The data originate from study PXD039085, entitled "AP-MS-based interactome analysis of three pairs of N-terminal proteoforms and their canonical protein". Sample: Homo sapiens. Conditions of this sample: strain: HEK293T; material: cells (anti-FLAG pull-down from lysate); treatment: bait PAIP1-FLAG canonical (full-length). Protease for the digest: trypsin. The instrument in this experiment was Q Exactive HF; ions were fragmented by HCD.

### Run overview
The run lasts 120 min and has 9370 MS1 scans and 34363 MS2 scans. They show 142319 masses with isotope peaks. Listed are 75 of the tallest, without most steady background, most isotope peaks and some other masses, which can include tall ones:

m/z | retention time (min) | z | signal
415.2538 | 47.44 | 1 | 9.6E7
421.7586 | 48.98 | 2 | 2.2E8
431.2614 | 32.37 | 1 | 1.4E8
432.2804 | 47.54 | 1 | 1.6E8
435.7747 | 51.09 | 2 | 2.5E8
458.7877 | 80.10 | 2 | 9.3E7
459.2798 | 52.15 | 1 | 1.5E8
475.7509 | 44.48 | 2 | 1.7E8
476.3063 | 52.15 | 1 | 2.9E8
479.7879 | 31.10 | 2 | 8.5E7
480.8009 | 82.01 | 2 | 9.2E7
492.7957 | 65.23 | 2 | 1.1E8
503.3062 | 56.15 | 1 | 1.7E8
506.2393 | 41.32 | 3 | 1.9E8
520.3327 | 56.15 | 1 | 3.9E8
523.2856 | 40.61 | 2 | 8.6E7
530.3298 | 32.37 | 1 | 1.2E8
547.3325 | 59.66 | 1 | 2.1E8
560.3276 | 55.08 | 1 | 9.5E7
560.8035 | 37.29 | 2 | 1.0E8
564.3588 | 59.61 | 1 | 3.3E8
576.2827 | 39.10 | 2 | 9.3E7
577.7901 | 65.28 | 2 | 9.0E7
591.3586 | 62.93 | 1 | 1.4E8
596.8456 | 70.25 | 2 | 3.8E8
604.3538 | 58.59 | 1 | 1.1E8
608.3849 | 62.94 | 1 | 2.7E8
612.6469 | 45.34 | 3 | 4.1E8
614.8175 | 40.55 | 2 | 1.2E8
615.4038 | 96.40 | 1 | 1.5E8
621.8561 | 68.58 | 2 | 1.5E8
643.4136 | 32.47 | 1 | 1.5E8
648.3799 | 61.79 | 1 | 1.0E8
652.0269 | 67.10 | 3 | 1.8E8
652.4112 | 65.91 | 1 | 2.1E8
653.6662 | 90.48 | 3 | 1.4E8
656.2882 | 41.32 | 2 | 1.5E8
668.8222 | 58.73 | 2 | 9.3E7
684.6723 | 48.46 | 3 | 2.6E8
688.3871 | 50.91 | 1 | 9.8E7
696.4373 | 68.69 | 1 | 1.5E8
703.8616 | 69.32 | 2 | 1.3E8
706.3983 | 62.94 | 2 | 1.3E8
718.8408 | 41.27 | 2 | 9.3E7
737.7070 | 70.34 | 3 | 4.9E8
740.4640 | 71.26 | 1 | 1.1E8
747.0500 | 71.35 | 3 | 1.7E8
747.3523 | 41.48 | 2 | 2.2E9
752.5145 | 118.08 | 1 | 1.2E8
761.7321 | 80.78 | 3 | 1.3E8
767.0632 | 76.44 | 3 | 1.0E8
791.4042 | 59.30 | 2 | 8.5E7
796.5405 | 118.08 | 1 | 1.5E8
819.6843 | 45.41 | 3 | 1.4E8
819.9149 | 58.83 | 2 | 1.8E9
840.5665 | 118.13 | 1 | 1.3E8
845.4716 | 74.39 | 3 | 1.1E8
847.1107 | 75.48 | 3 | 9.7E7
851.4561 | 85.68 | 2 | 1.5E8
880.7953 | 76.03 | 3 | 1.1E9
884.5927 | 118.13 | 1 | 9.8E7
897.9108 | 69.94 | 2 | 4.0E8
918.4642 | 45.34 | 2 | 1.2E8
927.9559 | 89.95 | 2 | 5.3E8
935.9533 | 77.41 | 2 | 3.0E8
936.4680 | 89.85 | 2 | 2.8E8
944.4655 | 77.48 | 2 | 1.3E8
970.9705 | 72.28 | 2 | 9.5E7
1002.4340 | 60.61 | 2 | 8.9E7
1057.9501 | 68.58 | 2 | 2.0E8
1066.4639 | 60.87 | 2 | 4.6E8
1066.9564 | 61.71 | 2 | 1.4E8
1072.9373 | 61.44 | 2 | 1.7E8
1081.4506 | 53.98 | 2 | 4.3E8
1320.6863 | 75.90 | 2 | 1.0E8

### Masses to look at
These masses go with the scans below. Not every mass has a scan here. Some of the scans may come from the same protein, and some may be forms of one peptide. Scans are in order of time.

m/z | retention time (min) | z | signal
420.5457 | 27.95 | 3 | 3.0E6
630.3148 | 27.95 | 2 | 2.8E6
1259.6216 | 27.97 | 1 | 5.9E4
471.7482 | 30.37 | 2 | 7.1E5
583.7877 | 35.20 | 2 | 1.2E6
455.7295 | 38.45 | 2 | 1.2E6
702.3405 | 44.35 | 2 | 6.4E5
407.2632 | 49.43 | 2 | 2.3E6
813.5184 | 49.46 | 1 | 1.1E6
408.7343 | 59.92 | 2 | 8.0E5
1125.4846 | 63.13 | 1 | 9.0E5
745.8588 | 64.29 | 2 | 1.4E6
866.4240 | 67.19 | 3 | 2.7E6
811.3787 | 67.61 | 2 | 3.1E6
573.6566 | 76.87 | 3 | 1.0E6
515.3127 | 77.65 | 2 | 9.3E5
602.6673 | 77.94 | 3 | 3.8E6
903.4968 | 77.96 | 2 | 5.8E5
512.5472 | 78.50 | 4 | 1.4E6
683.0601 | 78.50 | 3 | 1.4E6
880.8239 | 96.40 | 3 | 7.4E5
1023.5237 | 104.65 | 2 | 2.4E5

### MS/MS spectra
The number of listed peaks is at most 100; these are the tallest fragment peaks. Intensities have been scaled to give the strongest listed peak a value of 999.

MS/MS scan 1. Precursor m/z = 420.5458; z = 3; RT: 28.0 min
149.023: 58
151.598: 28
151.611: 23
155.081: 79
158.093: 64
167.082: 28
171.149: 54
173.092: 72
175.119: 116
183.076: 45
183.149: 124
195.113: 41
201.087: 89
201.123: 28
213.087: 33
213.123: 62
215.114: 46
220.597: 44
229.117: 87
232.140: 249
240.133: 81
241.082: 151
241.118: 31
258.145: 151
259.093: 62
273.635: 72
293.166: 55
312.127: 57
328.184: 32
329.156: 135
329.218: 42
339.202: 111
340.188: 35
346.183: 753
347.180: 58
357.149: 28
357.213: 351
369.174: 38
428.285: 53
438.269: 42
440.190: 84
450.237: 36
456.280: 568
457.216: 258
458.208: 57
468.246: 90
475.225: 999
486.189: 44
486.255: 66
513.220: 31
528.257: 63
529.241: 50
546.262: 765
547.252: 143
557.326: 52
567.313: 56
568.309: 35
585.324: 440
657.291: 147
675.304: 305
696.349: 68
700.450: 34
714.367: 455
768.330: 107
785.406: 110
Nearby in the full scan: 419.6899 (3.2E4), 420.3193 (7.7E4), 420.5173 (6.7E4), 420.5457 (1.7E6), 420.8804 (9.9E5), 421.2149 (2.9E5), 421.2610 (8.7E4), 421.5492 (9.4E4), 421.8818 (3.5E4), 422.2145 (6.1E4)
Top candidate: KEVVEEAENGR (99%)
Source protein: Prothymosin alpha (PTMA, P06454)
Peak labels:
m/z 175.119: y1
m/z 232.140: y2
m/z 346.183: y3
m/z 475.225: y4
m/z 546.262: y5
m/z 273.635: y5²⁺
m/z 675.304: y6
m/z 258.145: b2
m/z 357.213: b3
m/z 456.280: b4
m/z 585.324: b5
m/z 293.166: b5²⁺
m/z 714.367: b6
m/z 785.406: b7
m/z 158.093: y1-NH3
m/z 215.114: y2-NH3
m/z 329.156: y3-NH3
m/z 457.216: y4-H2O
m/z 528.257: y5-H2O
m/z 529.241: y5-NH3
m/z 657.291: y6-H2O
m/z 240.133: b2-H2O
m/z 241.118: b2-NH3
m/z 339.202: b3-H2O
m/z 340.188: b3-NH3
m/z 438.269: b4-H2O
m/z 567.313: b5-H2O
m/z 329.218: a3
m/z 428.285: a4
m/z 557.326: a5
m/z 173.092: internal-EA-CO
m/z 183.076: internal-EA-H2O
m/z 201.087: internal-EA
m/z 201.123: internal-EV-CO
m/z 229.117: internal-EV
m/z 241.082: internal-EE-H2O
m/z 259.093: internal-EE
m/z 328.184: internal-EVV

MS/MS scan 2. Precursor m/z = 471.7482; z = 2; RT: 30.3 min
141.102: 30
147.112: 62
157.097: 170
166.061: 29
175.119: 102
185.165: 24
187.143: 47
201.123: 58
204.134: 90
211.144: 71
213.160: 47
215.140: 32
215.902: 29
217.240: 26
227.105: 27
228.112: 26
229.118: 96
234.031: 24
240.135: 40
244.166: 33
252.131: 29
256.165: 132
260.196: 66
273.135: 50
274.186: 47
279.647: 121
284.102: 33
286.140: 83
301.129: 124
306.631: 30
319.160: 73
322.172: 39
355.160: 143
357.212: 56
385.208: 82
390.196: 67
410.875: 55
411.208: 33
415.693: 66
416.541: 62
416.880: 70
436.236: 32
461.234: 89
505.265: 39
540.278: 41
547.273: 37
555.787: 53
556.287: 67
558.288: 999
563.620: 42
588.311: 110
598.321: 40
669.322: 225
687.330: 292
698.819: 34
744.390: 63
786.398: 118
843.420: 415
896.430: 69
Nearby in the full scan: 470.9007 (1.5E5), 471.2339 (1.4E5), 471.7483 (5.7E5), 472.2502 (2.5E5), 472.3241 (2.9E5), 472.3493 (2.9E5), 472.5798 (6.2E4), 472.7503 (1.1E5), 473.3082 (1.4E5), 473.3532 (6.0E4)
Top candidate: VGVEPAADGK (99%)
Source protein: Large ribosomal subunit protein eL28 (RPL28, P46779)
Peak labels:
m/z 147.112: y1
m/z 204.134: y2
m/z 319.160: y3
m/z 390.196: y4
m/z 461.234: y5
m/z 558.288: y6
m/z 279.647: y6²⁺
m/z 687.330: y7
m/z 786.398: y8
m/z 843.420: y9
m/z 157.097: b2
m/z 256.165: b3
m/z 385.208: b4
m/z 540.278: y6-H2O
m/z 669.322: y7-H2O
m/z 357.212: a4
m/z 201.123: internal-VE-CO
m/z 229.118: internal-VE
m/z 240.135: internal-PAA
m/z 286.140: internal-GVE
m/z 355.160: internal-PAAD

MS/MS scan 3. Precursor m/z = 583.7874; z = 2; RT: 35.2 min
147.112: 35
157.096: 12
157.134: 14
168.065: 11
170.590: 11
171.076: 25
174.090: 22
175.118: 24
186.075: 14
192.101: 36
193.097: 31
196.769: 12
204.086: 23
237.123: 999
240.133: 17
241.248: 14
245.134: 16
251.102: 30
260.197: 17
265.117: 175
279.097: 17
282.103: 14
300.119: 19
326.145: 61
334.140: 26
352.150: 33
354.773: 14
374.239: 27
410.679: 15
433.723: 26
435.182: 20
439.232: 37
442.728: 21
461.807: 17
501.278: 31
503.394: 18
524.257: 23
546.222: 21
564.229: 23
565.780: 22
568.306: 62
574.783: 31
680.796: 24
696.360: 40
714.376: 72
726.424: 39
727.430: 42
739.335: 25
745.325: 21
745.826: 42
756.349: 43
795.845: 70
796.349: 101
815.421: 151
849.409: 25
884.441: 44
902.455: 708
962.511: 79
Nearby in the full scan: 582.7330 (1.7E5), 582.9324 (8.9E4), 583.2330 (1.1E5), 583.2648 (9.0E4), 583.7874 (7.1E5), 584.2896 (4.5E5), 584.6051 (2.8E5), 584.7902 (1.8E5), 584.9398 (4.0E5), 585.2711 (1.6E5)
Top candidate: TYSTEPNNLK (99%)
Source protein: Large ribosomal subunit protein eL28 (RPL28, P46779)
Peak labels:
m/z 147.112: y1
m/z 260.197: y2
m/z 374.239: y3
m/z 714.376: y6
m/z 815.421: y7
m/z 902.455: y8
m/z 265.117: b2
m/z 352.150: b3
m/z 568.306: y5-NH3
m/z 696.360: y6-H2O
m/z 884.441: y8-H2O
m/z 442.728: y8-H2O²⁺
m/z 524.257: y9-H2O²⁺
m/z 334.140: b3-H2O
m/z 435.182: b4-H2O
m/z 564.229: b5-H2O
m/z 237.123: a2
m/z 574.783: p-H2O²⁺
m/z 251.102: internal-YS
m/z 326.145: internal-PNN
m/z 439.232: internal-PNNL

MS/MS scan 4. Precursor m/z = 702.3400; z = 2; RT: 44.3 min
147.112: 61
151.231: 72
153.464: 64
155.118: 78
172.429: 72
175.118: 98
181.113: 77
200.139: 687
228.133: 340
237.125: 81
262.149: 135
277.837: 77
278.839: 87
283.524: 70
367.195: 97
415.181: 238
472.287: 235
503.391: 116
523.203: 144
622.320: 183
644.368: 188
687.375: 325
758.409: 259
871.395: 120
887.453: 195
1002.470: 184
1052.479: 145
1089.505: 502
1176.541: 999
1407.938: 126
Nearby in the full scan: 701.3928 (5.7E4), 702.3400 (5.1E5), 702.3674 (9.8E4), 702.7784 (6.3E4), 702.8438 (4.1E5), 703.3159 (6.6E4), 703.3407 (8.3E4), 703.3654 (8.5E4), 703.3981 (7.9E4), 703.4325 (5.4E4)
Top candidate: NLSSDEATNPISR (99%)
Source protein: FMR1-interacting protein NUFIP2 (NUFIP2, Q7Z417)
Peak labels:
m/z 175.118: y1
m/z 262.149: y2
m/z 472.287: y4
m/z 687.375: y6
m/z 758.409: y7
m/z 887.453: y8
m/z 1002.470: y9
m/z 1089.505: y10
m/z 1176.541: y11
m/z 228.133: b2
m/z 200.139: a2

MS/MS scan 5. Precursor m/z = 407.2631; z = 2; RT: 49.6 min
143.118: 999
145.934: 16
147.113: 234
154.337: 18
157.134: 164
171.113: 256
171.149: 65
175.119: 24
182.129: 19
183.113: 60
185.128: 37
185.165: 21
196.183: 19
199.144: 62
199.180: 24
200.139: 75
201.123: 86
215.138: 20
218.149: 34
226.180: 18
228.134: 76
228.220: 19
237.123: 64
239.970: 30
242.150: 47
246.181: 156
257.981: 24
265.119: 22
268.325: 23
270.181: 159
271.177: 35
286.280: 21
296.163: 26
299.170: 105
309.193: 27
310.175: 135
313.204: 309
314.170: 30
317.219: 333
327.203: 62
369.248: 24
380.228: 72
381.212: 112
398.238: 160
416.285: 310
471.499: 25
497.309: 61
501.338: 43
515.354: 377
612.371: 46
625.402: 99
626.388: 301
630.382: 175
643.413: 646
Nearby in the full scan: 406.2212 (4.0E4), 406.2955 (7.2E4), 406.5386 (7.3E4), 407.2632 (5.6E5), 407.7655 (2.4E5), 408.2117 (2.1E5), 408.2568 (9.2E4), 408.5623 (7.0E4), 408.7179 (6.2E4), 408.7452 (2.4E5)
Top candidate: GLQVVAVK (99%)
Source protein: 60 kDa heat shock protein, mitochondrial (HSPD1, P10809) (or a close relative)
Peak labels:
m/z 147.113: y1
m/z 246.181: y2
m/z 317.219: y3
m/z 416.285: y4
m/z 515.354: y5
m/z 643.413: y6
m/z 171.113: b2
m/z 299.170: b3
m/z 398.238: b4
m/z 497.309: b5
m/z 626.388: y6-NH3
m/z 380.228: b4-H2O
m/z 381.212: b4-NH3
m/z 143.118: a2
m/z 271.177: a3
m/z 171.149: internal-VV-CO
m/z 199.144: internal-VV
m/z 200.139: internal-QV-CO
m/z 228.134: internal-QV
m/z 242.150: internal-LQ
m/z 270.181: internal-VVA
m/z 327.203: internal-QVV
m/z 369.248: internal-VVAV

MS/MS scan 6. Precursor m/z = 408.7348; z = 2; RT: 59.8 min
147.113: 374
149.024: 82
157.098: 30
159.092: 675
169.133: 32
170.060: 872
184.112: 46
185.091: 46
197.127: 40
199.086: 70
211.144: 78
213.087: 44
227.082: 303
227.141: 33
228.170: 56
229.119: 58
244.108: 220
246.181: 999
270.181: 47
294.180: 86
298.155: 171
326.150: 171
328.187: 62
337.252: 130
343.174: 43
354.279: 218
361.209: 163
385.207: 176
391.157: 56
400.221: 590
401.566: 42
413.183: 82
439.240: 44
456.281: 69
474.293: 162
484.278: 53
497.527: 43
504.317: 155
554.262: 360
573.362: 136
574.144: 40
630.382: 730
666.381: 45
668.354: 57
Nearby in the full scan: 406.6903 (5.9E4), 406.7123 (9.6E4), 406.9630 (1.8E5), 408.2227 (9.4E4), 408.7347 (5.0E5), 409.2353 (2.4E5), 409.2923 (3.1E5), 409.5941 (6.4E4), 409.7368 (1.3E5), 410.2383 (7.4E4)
Top candidate: WGVIDVK (99%)
Source protein: Cysteine and histidine-rich domain-containing protein 1 (CHORDC1, Q9UHD1)
Peak labels:
m/z 147.113: y1
m/z 246.181: y2
m/z 361.209: y3
m/z 474.293: y4
m/z 573.362: y5
m/z 630.382: y6
m/z 244.108: b2
m/z 343.174: b3
m/z 228.170: y2-H2O
m/z 456.281: y4-H2O
m/z 400.221: p-NH3²⁺
m/z 157.098: internal-GV
m/z 229.119: internal-ID
m/z 270.181: internal-GVI
m/z 328.187: internal-VID
m/z 385.207: internal-GVID
m/z 159.092: immonium W

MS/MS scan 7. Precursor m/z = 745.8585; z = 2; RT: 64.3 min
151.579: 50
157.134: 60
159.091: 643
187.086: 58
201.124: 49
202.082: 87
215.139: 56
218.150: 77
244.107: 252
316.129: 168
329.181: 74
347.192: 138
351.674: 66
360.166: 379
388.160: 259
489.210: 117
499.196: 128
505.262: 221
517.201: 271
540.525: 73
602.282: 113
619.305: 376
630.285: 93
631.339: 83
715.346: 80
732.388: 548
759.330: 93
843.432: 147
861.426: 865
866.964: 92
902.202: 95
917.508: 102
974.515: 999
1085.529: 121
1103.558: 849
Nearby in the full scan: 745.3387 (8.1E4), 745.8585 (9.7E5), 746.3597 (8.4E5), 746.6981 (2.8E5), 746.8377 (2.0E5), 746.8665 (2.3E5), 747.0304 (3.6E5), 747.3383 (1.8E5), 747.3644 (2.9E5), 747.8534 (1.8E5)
Top candidate: SGGWELELNGTEAK (99%)
Source protein: Complement component 1 Q subcomponent-binding protein, mitochondrial (C1QBP, Q07021)
Peak labels:
m/z 218.150: y2
m/z 347.192: y3
m/z 505.262: y5
m/z 619.305: y6
m/z 732.388: y7
m/z 861.426: y8
m/z 974.515: y9
m/z 1103.558: y10
m/z 202.082: b3
m/z 388.160: b4
m/z 517.201: b5
m/z 630.285: b6
m/z 759.330: b7
m/z 201.124: y2-NH3
m/z 329.181: y3-H2O
m/z 602.282: y6-NH3
m/z 499.196: b5-H2O
m/z 360.166: a4
m/z 489.210: a5
m/z 244.107: internal-GW
m/z 316.129: internal-WE
m/z 159.091: immonium W

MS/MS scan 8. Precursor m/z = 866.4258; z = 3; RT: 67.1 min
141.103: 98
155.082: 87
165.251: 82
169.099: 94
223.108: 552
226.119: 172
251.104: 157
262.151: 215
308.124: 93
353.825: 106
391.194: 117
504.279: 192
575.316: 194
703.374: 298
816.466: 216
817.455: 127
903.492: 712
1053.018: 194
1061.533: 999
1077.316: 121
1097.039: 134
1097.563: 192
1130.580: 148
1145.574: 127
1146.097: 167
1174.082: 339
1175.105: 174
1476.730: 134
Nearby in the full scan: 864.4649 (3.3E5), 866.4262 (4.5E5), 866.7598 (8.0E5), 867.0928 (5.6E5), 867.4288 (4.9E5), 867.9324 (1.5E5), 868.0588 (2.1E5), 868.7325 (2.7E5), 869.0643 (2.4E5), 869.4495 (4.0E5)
Top candidate: SYGPAPGAGHVQEESNLSLQALESR (90%)
Source protein: Aminoacyl tRNA synthase complex-interacting multifunctional protein 2 (AIMP2, Q13155)
Peak labels:
m/z 262.151: y2
m/z 391.194: y3
m/z 504.279: y4
m/z 575.316: y5
m/z 703.374: y6
m/z 816.466: y7
m/z 903.492: y8
m/z 1061.533: y20²⁺
m/z 1097.039: y21²⁺
m/z 1145.574: y22²⁺
m/z 1174.082: y23²⁺
m/z 251.104: b2
m/z 308.124: b3
m/z 1053.018: y20-NH3²⁺
m/z 223.108: a2
m/z 141.103: internal-PA-CO
m/z 155.082: internal-GP
m/z 169.099: internal-PA
m/z 226.119: internal-GPA

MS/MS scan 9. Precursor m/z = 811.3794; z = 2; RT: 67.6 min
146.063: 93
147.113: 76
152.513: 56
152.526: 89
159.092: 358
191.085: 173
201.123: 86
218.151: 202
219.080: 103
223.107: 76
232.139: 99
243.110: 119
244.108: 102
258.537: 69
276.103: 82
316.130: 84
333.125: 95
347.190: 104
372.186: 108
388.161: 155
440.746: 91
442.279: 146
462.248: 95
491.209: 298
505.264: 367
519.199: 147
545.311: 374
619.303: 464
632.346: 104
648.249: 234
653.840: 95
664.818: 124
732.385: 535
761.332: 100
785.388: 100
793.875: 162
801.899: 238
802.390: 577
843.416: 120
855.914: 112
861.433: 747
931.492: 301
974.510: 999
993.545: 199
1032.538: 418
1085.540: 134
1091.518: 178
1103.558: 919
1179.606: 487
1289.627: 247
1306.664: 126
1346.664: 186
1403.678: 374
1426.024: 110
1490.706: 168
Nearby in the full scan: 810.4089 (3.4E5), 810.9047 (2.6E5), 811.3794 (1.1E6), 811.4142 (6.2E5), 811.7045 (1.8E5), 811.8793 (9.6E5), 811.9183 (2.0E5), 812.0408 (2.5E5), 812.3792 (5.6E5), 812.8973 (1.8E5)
Relative to scan 7, this peptide measures about 131.04 Da heavier. Shared peaks include scan 7's y2, y3, y5, y6, y7, y8, y9 and y10. Moved by the same mass: that scan's b3 to 333.125 (b4 here), b4 to 519.199 (b5 here), b5 to 648.249 (b6 here), b6 to 761.332 (b7 here).
Top candidate: MSGGWELELNGTEAK (99%)
Source protein: Complement component 1 Q subcomponent-binding protein, mitochondrial (C1QBP, Q07021)
Peak labels:
m/z 147.113: y1
m/z 218.151: y2
m/z 347.190: y3
m/z 505.264: y5
m/z 619.303: y6
m/z 732.385: y7
m/z 861.433: y8
m/z 974.510: y9
m/z 1103.558: y10
m/z 1289.627: y11
m/z 1346.664: y12
m/z 1403.678: y13
m/z 1490.706: y14
m/z 219.080: b2
m/z 276.103: b3
m/z 333.125: b4
m/z 519.199: b5
m/z 648.249: b6
m/z 761.332: b7
m/z 201.123: y2-NH3
m/z 843.416: y8-H2O
m/z 1085.540: y10-H2O
m/z 664.818: y12-H2O²⁺
m/z 191.085: a2
m/z 491.209: a5
m/z 802.390: p-H2O²⁺
m/z 244.108: internal-GW
m/z 316.130: internal-WE
m/z 388.161: internal-SGGW
m/z 159.092: immonium W
Probable co-eluting peptide: VTNGAFTGEISPGMIK, charge 2, m/z 811.42; its peaks: b4 372.186, y5 545.311, y6 632.346, y9 931.492, y10 1032.538, y11 1179.606

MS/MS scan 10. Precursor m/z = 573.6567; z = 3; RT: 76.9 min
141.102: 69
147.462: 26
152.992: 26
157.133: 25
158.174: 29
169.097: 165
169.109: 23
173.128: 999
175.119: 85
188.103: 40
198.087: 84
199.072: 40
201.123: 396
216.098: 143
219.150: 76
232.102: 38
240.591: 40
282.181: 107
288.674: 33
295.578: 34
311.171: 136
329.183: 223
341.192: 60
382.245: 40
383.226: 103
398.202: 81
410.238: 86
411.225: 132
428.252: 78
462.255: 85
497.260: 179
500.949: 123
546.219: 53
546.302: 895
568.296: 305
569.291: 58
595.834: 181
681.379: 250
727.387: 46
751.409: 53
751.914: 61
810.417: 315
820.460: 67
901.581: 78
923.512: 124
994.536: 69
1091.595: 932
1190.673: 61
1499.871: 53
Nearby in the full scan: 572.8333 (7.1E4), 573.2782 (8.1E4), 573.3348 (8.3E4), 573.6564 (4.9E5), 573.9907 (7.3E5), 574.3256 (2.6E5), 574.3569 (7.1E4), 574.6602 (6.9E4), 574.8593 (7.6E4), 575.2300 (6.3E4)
Top candidate: SIQSIVPALEIANAHR (99%)
Source protein: 60 kDa heat shock protein, mitochondrial (HSPD1, P10809)
Peak labels:
m/z 175.119: y1
m/z 497.260: y4
m/z 568.296: y5
m/z 681.379: y6
m/z 341.192: y6²⁺
m/z 810.417: y7
m/z 923.512: y8
m/z 462.255: y8²⁺
m/z 994.536: y9
m/z 1091.595: y10
m/z 546.302: y10²⁺
m/z 1190.673: y11
m/z 595.834: y11²⁺
m/z 201.123: b2
m/z 329.183: b3
m/z 751.409: y14-NH3²⁺
m/z 311.171: b3-H2O
m/z 398.202: b4-H2O
m/z 173.128: a2
m/z 141.102: internal-PA-CO
m/z 169.097: internal-PA
m/z 188.103: internal-QS-CO
m/z 198.087: internal-QS-H2O
m/z 216.098: internal-QS
m/z 282.181: internal-PAL
m/z 411.225: internal-PALE
m/z 428.252: internal-QSIV
m/z 751.914: y14-NH3²⁺ isotope

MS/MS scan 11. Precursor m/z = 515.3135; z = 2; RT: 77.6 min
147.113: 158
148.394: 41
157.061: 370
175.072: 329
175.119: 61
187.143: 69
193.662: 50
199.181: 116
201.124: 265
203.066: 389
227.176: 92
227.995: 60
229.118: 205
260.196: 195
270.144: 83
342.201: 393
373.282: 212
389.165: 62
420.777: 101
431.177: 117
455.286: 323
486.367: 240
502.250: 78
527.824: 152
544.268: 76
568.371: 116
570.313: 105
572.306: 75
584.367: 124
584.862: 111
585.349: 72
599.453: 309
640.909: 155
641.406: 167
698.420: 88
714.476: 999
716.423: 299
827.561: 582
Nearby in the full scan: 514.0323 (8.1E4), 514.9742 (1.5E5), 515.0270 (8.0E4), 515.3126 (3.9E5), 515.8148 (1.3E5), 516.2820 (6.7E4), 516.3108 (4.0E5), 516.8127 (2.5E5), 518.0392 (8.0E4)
Top candidate: SDIDIILLK (99%)
Source protein: Transportin-1 (TNPO1, Q92973)
Peak labels:
m/z 147.113: y1
m/z 260.196: y2
m/z 373.282: y3
m/z 486.367: y4
m/z 599.453: y5
m/z 714.476: y6
m/z 827.561: y7
m/z 203.066: b2
m/z 431.177: b4
m/z 544.268: b5
m/z 175.072: a2
m/z 199.181: internal-II-CO
m/z 201.124: internal-DI-CO
m/z 227.176: internal-II
m/z 229.118: internal-DI
m/z 342.201: internal-IDI
m/z 455.286: internal-IDII

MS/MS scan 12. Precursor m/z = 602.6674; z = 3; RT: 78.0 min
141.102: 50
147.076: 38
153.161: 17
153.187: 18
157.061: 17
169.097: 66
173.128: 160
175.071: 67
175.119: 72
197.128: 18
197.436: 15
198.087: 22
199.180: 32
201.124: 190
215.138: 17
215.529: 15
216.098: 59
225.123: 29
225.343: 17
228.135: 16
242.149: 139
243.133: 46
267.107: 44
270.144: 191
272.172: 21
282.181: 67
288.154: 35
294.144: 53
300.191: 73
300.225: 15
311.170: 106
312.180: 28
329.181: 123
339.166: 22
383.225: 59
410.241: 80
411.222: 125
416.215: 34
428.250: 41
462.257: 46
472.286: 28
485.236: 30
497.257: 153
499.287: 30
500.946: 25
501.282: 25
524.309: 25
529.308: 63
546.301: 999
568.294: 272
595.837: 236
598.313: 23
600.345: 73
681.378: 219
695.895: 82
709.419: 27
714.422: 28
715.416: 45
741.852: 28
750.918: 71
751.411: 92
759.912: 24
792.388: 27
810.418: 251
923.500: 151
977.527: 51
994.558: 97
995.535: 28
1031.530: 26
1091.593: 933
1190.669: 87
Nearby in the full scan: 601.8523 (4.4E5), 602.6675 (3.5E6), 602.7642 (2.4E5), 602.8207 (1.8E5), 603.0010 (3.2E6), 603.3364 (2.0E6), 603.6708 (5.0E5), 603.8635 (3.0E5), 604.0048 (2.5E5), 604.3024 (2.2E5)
Compared with scan 10, this peptide measures about 87.03 Da heavier. The peaks in common include scan 10's y7, y8, y8²⁺, y9, y10, y10²⁺, y11 and y11²⁺. Shifted by that mass: that scan's b2 to 288.154 (b3 here), b3 to 416.215 (b4 here).
Top candidate: SSIQSIVPALEIANAHR (99%)
Source protein: 60 kDa heat shock protein, mitochondrial (HSPD1, P10809)
Peak labels:
m/z 175.119: y1
m/z 312.180: y2
m/z 497.257: y4
m/z 568.294: y5
m/z 681.378: y6
m/z 810.418: y7
m/z 923.500: y8
m/z 462.257: y8²⁺
m/z 994.558: y9
m/z 1091.593: y10
m/z 546.301: y10²⁺
m/z 1190.669: y11
m/z 595.837: y11²⁺
m/z 695.895: y13²⁺
m/z 759.912: y14²⁺
m/z 175.071: b2
m/z 288.154: b3
m/z 416.215: b4
m/z 977.527: y9-NH3
m/z 750.918: y14-H2O²⁺
m/z 751.411: y14-NH3²⁺
m/z 157.061: b2-H2O
m/z 270.144: b3-H2O
m/z 485.236: b5-H2O
m/z 598.313: b6-H2O
m/z 147.076: a2
m/z 141.102: internal-PA-CO
m/z 169.097: internal-PA
m/z 173.128: internal-SI-CO
m/z 197.128: internal-VP
m/z 198.087: internal-QS-H2O
m/z 201.124: internal-SI
m/z 215.138: internal-LE-CO
m/z 216.098: internal-QS
m/z 225.123: internal-LE-H2O
m/z 242.149: internal-IQ
m/z 243.133: internal-LE
m/z 282.181: internal-PAL
m/z 300.191: internal-SIV
m/z 311.170: internal-SIQ-H2O
m/z 329.181: internal-SIQ
m/z 411.222: internal-PALE
m/z 428.250: internal-QSIV
m/z 524.309: internal-PALEI

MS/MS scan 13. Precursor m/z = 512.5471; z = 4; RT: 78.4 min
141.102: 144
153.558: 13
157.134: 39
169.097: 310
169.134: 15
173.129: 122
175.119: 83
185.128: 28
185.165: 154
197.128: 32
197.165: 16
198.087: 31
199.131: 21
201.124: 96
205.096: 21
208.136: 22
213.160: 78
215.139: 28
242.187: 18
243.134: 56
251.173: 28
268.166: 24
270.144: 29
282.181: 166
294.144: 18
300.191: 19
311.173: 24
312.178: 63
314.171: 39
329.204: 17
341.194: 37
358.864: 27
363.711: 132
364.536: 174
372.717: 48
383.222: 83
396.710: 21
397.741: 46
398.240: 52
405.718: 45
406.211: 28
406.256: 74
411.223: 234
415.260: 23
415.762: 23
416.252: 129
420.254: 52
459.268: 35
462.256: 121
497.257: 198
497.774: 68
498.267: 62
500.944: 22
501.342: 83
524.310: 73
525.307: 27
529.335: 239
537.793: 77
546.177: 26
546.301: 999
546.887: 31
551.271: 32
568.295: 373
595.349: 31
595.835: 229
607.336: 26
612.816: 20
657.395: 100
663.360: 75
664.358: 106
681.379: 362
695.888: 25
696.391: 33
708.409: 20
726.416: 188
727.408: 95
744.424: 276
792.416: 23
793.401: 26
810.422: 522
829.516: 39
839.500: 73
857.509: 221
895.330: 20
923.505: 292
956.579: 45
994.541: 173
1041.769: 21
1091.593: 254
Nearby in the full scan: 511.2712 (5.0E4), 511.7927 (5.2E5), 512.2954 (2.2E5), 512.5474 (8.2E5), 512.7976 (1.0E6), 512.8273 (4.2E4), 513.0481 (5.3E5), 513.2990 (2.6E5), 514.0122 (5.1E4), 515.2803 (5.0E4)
Relative to scan 12, this peptide measures about 241.18 Da heavier. Recurring here: scan 12's y7, y8, y8²⁺, y9, y10, y10²⁺, y11²⁺ and y13²⁺. Shifted by that mass: scan 12's b2 to 416.252 (b4 here), b3 to 529.335 (b5 here), b4 to 657.395 (b6 here).
Top candidate: KISSIQSIVPALEIANAHR (99%)
Source protein: 60 kDa heat shock protein, mitochondrial (HSPD1, P10809)
Peak labels:
m/z 175.119: y1
m/z 312.178: y2
m/z 497.257: y4
m/z 568.295: y5
m/z 681.379: y6
m/z 341.194: y6²⁺
m/z 810.422: y7
m/z 405.718: y7²⁺
m/z 923.505: y8
m/z 462.256: y8²⁺
m/z 994.541: y9
m/z 497.774: y9²⁺
m/z 1091.593: y10
m/z 546.301: y10²⁺
m/z 364.536: y10³⁺
m/z 595.835: y11²⁺
m/z 695.888: y13²⁺
m/z 242.187: b2
m/z 416.252: b4
m/z 529.335: b5
m/z 657.395: b6
m/z 329.204: b6²⁺
m/z 744.424: b7
m/z 372.717: b7²⁺
m/z 857.509: b8
m/z 956.579: b9
m/z 551.271: y5-NH3
m/z 664.358: y6-NH3
m/z 792.416: y7-H2O
m/z 793.401: y7-NH3
m/z 396.710: y7-H2O²⁺
m/z 537.793: y10-NH3²⁺
m/z 398.240: b4-H2O
m/z 726.416: b7-H2O
m/z 363.711: b7-H2O²⁺
m/z 839.500: b8-H2O
m/z 420.254: b8-H2O²⁺
m/z 501.342: a5
m/z 829.516: a8
m/z 141.102: internal-PA-CO
m/z 157.134: internal-AL-CO
m/z 169.097: internal-PA
m/z 169.134: internal-VP-CO
m/z 173.129: internal-IS-CO
m/z 185.128: internal-AL
m/z 185.165: internal-IV-CO
m/z 197.128: internal-VP
m/z 201.124: internal-IS
m/z 213.160: internal-IV
m/z 215.139: internal-LE-CO
m/z 243.134: internal-LE
m/z 268.166: internal-VPA
m/z 282.181: internal-PAL
m/z 300.191: internal-SIV
m/z 314.171: internal-ALE
m/z 411.223: internal-PALE
m/z 524.310: internal-PALEI
m/z 595.349: internal-PALEIA
m/z 696.391: y13²⁺ isotope

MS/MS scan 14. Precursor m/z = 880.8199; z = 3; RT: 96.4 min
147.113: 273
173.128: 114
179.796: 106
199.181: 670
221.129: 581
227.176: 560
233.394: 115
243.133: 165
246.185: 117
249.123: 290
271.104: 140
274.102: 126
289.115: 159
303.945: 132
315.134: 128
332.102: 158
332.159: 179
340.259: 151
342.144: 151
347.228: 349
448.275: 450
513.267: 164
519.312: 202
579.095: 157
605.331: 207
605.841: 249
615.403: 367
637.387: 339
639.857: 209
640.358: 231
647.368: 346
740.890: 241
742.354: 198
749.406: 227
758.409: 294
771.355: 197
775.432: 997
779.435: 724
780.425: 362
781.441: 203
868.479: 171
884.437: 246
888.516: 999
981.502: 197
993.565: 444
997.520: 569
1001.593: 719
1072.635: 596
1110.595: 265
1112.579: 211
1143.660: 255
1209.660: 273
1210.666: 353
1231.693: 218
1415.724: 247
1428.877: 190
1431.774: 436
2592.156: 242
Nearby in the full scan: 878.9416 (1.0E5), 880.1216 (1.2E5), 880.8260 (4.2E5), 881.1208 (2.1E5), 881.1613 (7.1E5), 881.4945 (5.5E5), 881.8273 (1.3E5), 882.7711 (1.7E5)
Top candidate: LILEGNDIELVSNSAALIQQATTVK (99%)
Source protein: Large ribosomal subunit protein uL6 (RPL9, P32969)
Peak labels:
m/z 147.113: y1
m/z 246.185: y2
m/z 347.228: y3
m/z 448.275: y4
m/z 519.312: y5
m/z 647.368: y6
m/z 775.432: y7
m/z 888.516: y8
m/z 1001.593: y9
m/z 1072.635: y10
m/z 1143.660: y11
m/z 1431.774: y14
m/z 227.176: b2
m/z 340.259: b3
m/z 640.358: b6
m/z 868.479: b8
m/z 997.520: b9
m/z 1110.595: b10
m/z 1209.660: b11
m/z 758.409: y7-NH3
m/z 199.181: a2
m/z 243.133: internal-LE
m/z 271.104: internal-SNS-H2O
m/z 289.115: internal-SNS
m/z 1210.666: b11 isotope

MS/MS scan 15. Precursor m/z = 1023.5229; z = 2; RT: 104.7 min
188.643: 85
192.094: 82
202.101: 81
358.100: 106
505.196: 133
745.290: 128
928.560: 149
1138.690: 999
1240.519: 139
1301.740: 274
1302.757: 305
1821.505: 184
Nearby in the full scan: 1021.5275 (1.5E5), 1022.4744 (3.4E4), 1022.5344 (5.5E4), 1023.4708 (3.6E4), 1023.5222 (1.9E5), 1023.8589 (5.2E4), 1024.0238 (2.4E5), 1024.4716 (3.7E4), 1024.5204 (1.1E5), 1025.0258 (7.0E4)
Top candidate: AADGDDSLYPIAVLIDELR (60%) / another sequence or form (40%)
Source protein: Serine/threonine-protein phosphatase 2A 65 kDa regulatory subunit A alpha isoform (PPP2R1A, P30153), if the peptide is right
Peak labels:
m/z 928.560: y8
m/z 1138.690: y10
m/z 1301.740: y11
m/z 745.290: b8

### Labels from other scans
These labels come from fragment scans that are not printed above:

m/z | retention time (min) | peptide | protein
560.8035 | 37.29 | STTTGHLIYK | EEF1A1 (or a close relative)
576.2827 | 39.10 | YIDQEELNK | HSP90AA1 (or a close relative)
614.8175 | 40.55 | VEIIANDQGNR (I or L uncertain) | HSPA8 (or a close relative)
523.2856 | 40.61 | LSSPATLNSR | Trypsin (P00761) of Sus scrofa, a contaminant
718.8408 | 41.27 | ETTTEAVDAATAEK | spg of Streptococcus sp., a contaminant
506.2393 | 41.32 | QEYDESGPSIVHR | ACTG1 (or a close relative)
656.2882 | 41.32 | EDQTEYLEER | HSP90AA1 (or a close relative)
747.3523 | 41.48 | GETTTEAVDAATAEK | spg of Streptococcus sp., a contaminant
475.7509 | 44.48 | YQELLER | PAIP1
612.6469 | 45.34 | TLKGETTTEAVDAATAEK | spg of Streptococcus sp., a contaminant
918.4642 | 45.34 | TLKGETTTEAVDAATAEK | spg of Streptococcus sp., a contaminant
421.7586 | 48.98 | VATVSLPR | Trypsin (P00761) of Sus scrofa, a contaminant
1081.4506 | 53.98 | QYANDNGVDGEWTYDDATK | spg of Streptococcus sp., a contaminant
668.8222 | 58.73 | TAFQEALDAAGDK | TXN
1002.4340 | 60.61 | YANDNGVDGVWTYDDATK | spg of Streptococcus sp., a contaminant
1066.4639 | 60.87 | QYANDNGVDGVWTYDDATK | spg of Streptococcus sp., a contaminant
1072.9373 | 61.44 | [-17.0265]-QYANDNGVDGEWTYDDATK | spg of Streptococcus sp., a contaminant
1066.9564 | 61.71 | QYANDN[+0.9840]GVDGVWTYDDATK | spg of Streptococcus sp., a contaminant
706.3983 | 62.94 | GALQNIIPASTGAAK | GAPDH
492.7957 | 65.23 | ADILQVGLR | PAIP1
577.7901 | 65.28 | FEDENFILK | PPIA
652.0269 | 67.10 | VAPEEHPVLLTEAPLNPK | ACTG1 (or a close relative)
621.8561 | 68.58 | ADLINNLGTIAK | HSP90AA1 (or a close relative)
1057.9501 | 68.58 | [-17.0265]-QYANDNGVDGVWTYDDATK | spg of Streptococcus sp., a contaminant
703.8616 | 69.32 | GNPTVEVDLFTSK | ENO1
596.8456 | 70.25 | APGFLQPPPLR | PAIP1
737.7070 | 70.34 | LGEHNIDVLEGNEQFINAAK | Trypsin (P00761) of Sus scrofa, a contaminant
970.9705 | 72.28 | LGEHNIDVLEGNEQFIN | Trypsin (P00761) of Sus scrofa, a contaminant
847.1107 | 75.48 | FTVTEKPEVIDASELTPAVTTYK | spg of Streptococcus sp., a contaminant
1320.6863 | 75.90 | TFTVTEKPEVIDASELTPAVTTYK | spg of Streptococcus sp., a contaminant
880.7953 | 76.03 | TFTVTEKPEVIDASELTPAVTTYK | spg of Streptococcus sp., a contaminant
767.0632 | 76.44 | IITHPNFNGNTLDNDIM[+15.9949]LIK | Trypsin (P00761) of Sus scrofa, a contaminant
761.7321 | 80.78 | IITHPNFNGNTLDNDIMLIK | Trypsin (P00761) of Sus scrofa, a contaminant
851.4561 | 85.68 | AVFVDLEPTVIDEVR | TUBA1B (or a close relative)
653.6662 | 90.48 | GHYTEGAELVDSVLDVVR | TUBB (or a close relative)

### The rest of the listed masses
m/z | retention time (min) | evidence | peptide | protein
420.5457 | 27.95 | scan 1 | KEVVEEAENGR | PTMA
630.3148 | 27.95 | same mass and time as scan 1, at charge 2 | KEVVEEAENGR | PTMA
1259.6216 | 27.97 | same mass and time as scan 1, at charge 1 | KEVVEEAENGR | PTMA
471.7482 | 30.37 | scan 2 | VGVEPAADGK | RPL28
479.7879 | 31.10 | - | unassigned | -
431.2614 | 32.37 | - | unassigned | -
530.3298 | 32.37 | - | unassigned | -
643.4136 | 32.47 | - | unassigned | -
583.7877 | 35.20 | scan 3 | TYSTEPNNLK | RPL28
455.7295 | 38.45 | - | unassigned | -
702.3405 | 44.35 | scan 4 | NLSSDEATNPISR | NUFIP2
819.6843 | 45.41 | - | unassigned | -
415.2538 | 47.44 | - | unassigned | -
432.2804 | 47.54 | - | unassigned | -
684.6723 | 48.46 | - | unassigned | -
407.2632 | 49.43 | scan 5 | GLQVVAVK | HSPD1 (or a close relative)
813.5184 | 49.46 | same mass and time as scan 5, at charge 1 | GLQVVAVK | HSPD1 (or a close relative)
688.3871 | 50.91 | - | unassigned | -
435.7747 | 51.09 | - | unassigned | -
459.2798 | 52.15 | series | likely a PEG-type polymer or detergent, in a series with steps of C2H4O | -
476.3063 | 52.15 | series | likely a PEG-type polymer or detergent, in a series with steps of C2H4O | -
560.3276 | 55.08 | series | likely a PEG-type polymer or detergent, in a series with steps of C2H4O | -
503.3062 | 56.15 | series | likely a PEG-type polymer or detergent, in a series with steps of C2H4O | -
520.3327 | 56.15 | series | likely a PEG-type polymer or detergent, in a series with steps of C2H4O | -
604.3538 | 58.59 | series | likely a PEG-type polymer or detergent, in a series with steps of C2H4O | -
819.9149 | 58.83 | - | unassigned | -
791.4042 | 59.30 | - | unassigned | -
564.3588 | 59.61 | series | likely a PEG-type polymer or detergent, in a series with steps of C2H4O | -
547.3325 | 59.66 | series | likely a PEG-type polymer or detergent, in a series with steps of C2H4O | -
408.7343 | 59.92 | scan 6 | WGVIDVK | CHORDC1
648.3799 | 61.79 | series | likely a PEG-type polymer or detergent, in a series with steps of C2H4O | -
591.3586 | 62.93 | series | likely a PEG-type polymer or detergent, in a series with steps of C2H4O | -
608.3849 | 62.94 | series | likely a PEG-type polymer or detergent, in a series with steps of C2H4O | -
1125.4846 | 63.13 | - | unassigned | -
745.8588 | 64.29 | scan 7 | SGGWELELNGTEAK | C1QBP
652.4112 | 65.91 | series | likely a PEG-type polymer or detergent, in a series with steps of C2H4O | -
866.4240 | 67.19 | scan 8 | SYGPAPGAGHVQEESNLSLQALESR | AIMP2
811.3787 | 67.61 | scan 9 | MSGGWELELNGTEAK | C1QBP
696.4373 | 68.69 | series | likely a PEG-type polymer or detergent, in a series with steps of C2H4O | -
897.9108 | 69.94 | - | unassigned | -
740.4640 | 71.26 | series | likely a PEG-type polymer or detergent, in a series with steps of C2H4O | -
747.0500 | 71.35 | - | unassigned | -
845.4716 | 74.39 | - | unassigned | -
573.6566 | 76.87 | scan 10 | SIQSIVPALEIANAHR | HSPD1
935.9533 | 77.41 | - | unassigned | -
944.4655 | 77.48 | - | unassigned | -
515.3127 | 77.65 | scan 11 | SDIDIILLK | TNPO1
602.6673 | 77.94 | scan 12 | SSIQSIVPALEIANAHR | HSPD1
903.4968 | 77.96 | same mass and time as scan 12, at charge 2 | SSIQSIVPALEIANAHR | HSPD1
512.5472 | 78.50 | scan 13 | KISSIQSIVPALEIANAHR | HSPD1
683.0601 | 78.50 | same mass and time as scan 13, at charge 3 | KISSIQSIVPALEIANAHR | HSPD1
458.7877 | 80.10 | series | likely a PEG-type polymer or detergent, in a series with steps of C2H4O | -
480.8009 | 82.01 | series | likely a PEG-type polymer or detergent, in a series with steps of C2H4O | -
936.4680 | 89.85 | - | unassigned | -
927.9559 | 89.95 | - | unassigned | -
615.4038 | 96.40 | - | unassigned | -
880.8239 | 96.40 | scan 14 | LILEGNDIELVSNSAALIQQATTVK | RPL9
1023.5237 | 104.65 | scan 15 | AADGDDSLYPIAVLIDELR (uncertain) | PPP2R1A, if the peptide is right
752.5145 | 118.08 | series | likely a PEG-type polymer or detergent, in a series with steps of C2H4O | -
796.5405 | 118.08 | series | likely a PEG-type polymer or detergent, in a series with steps of C2H4O | -
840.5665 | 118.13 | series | likely a PEG-type polymer or detergent, in a series with steps of C2H4O | -
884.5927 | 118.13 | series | likely a PEG-type polymer or detergent, in a series with steps of C2H4O | -

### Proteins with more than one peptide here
- Scans 2 and 3: 2 peptides of Large ribosomal subunit protein eL28 (RPL28, P46779). These scans cover residues 24-33 and 49-58 of its 137 residues.
- Scans 5, 10, 12 and 13: 4 peptides of 60 kDa heat shock protein, mitochondrial (HSPD1, P10809). These scans cover residues 250-268 and 294-301 of its 573 residues. 1 of the peptides could also come from a close relative.
- Scans 7 and 9: 2 peptides of Complement component 1 Q subcomponent-binding protein, mitochondrial (C1QBP, Q07021). These scans cover residues 105-119 of its 282 residues.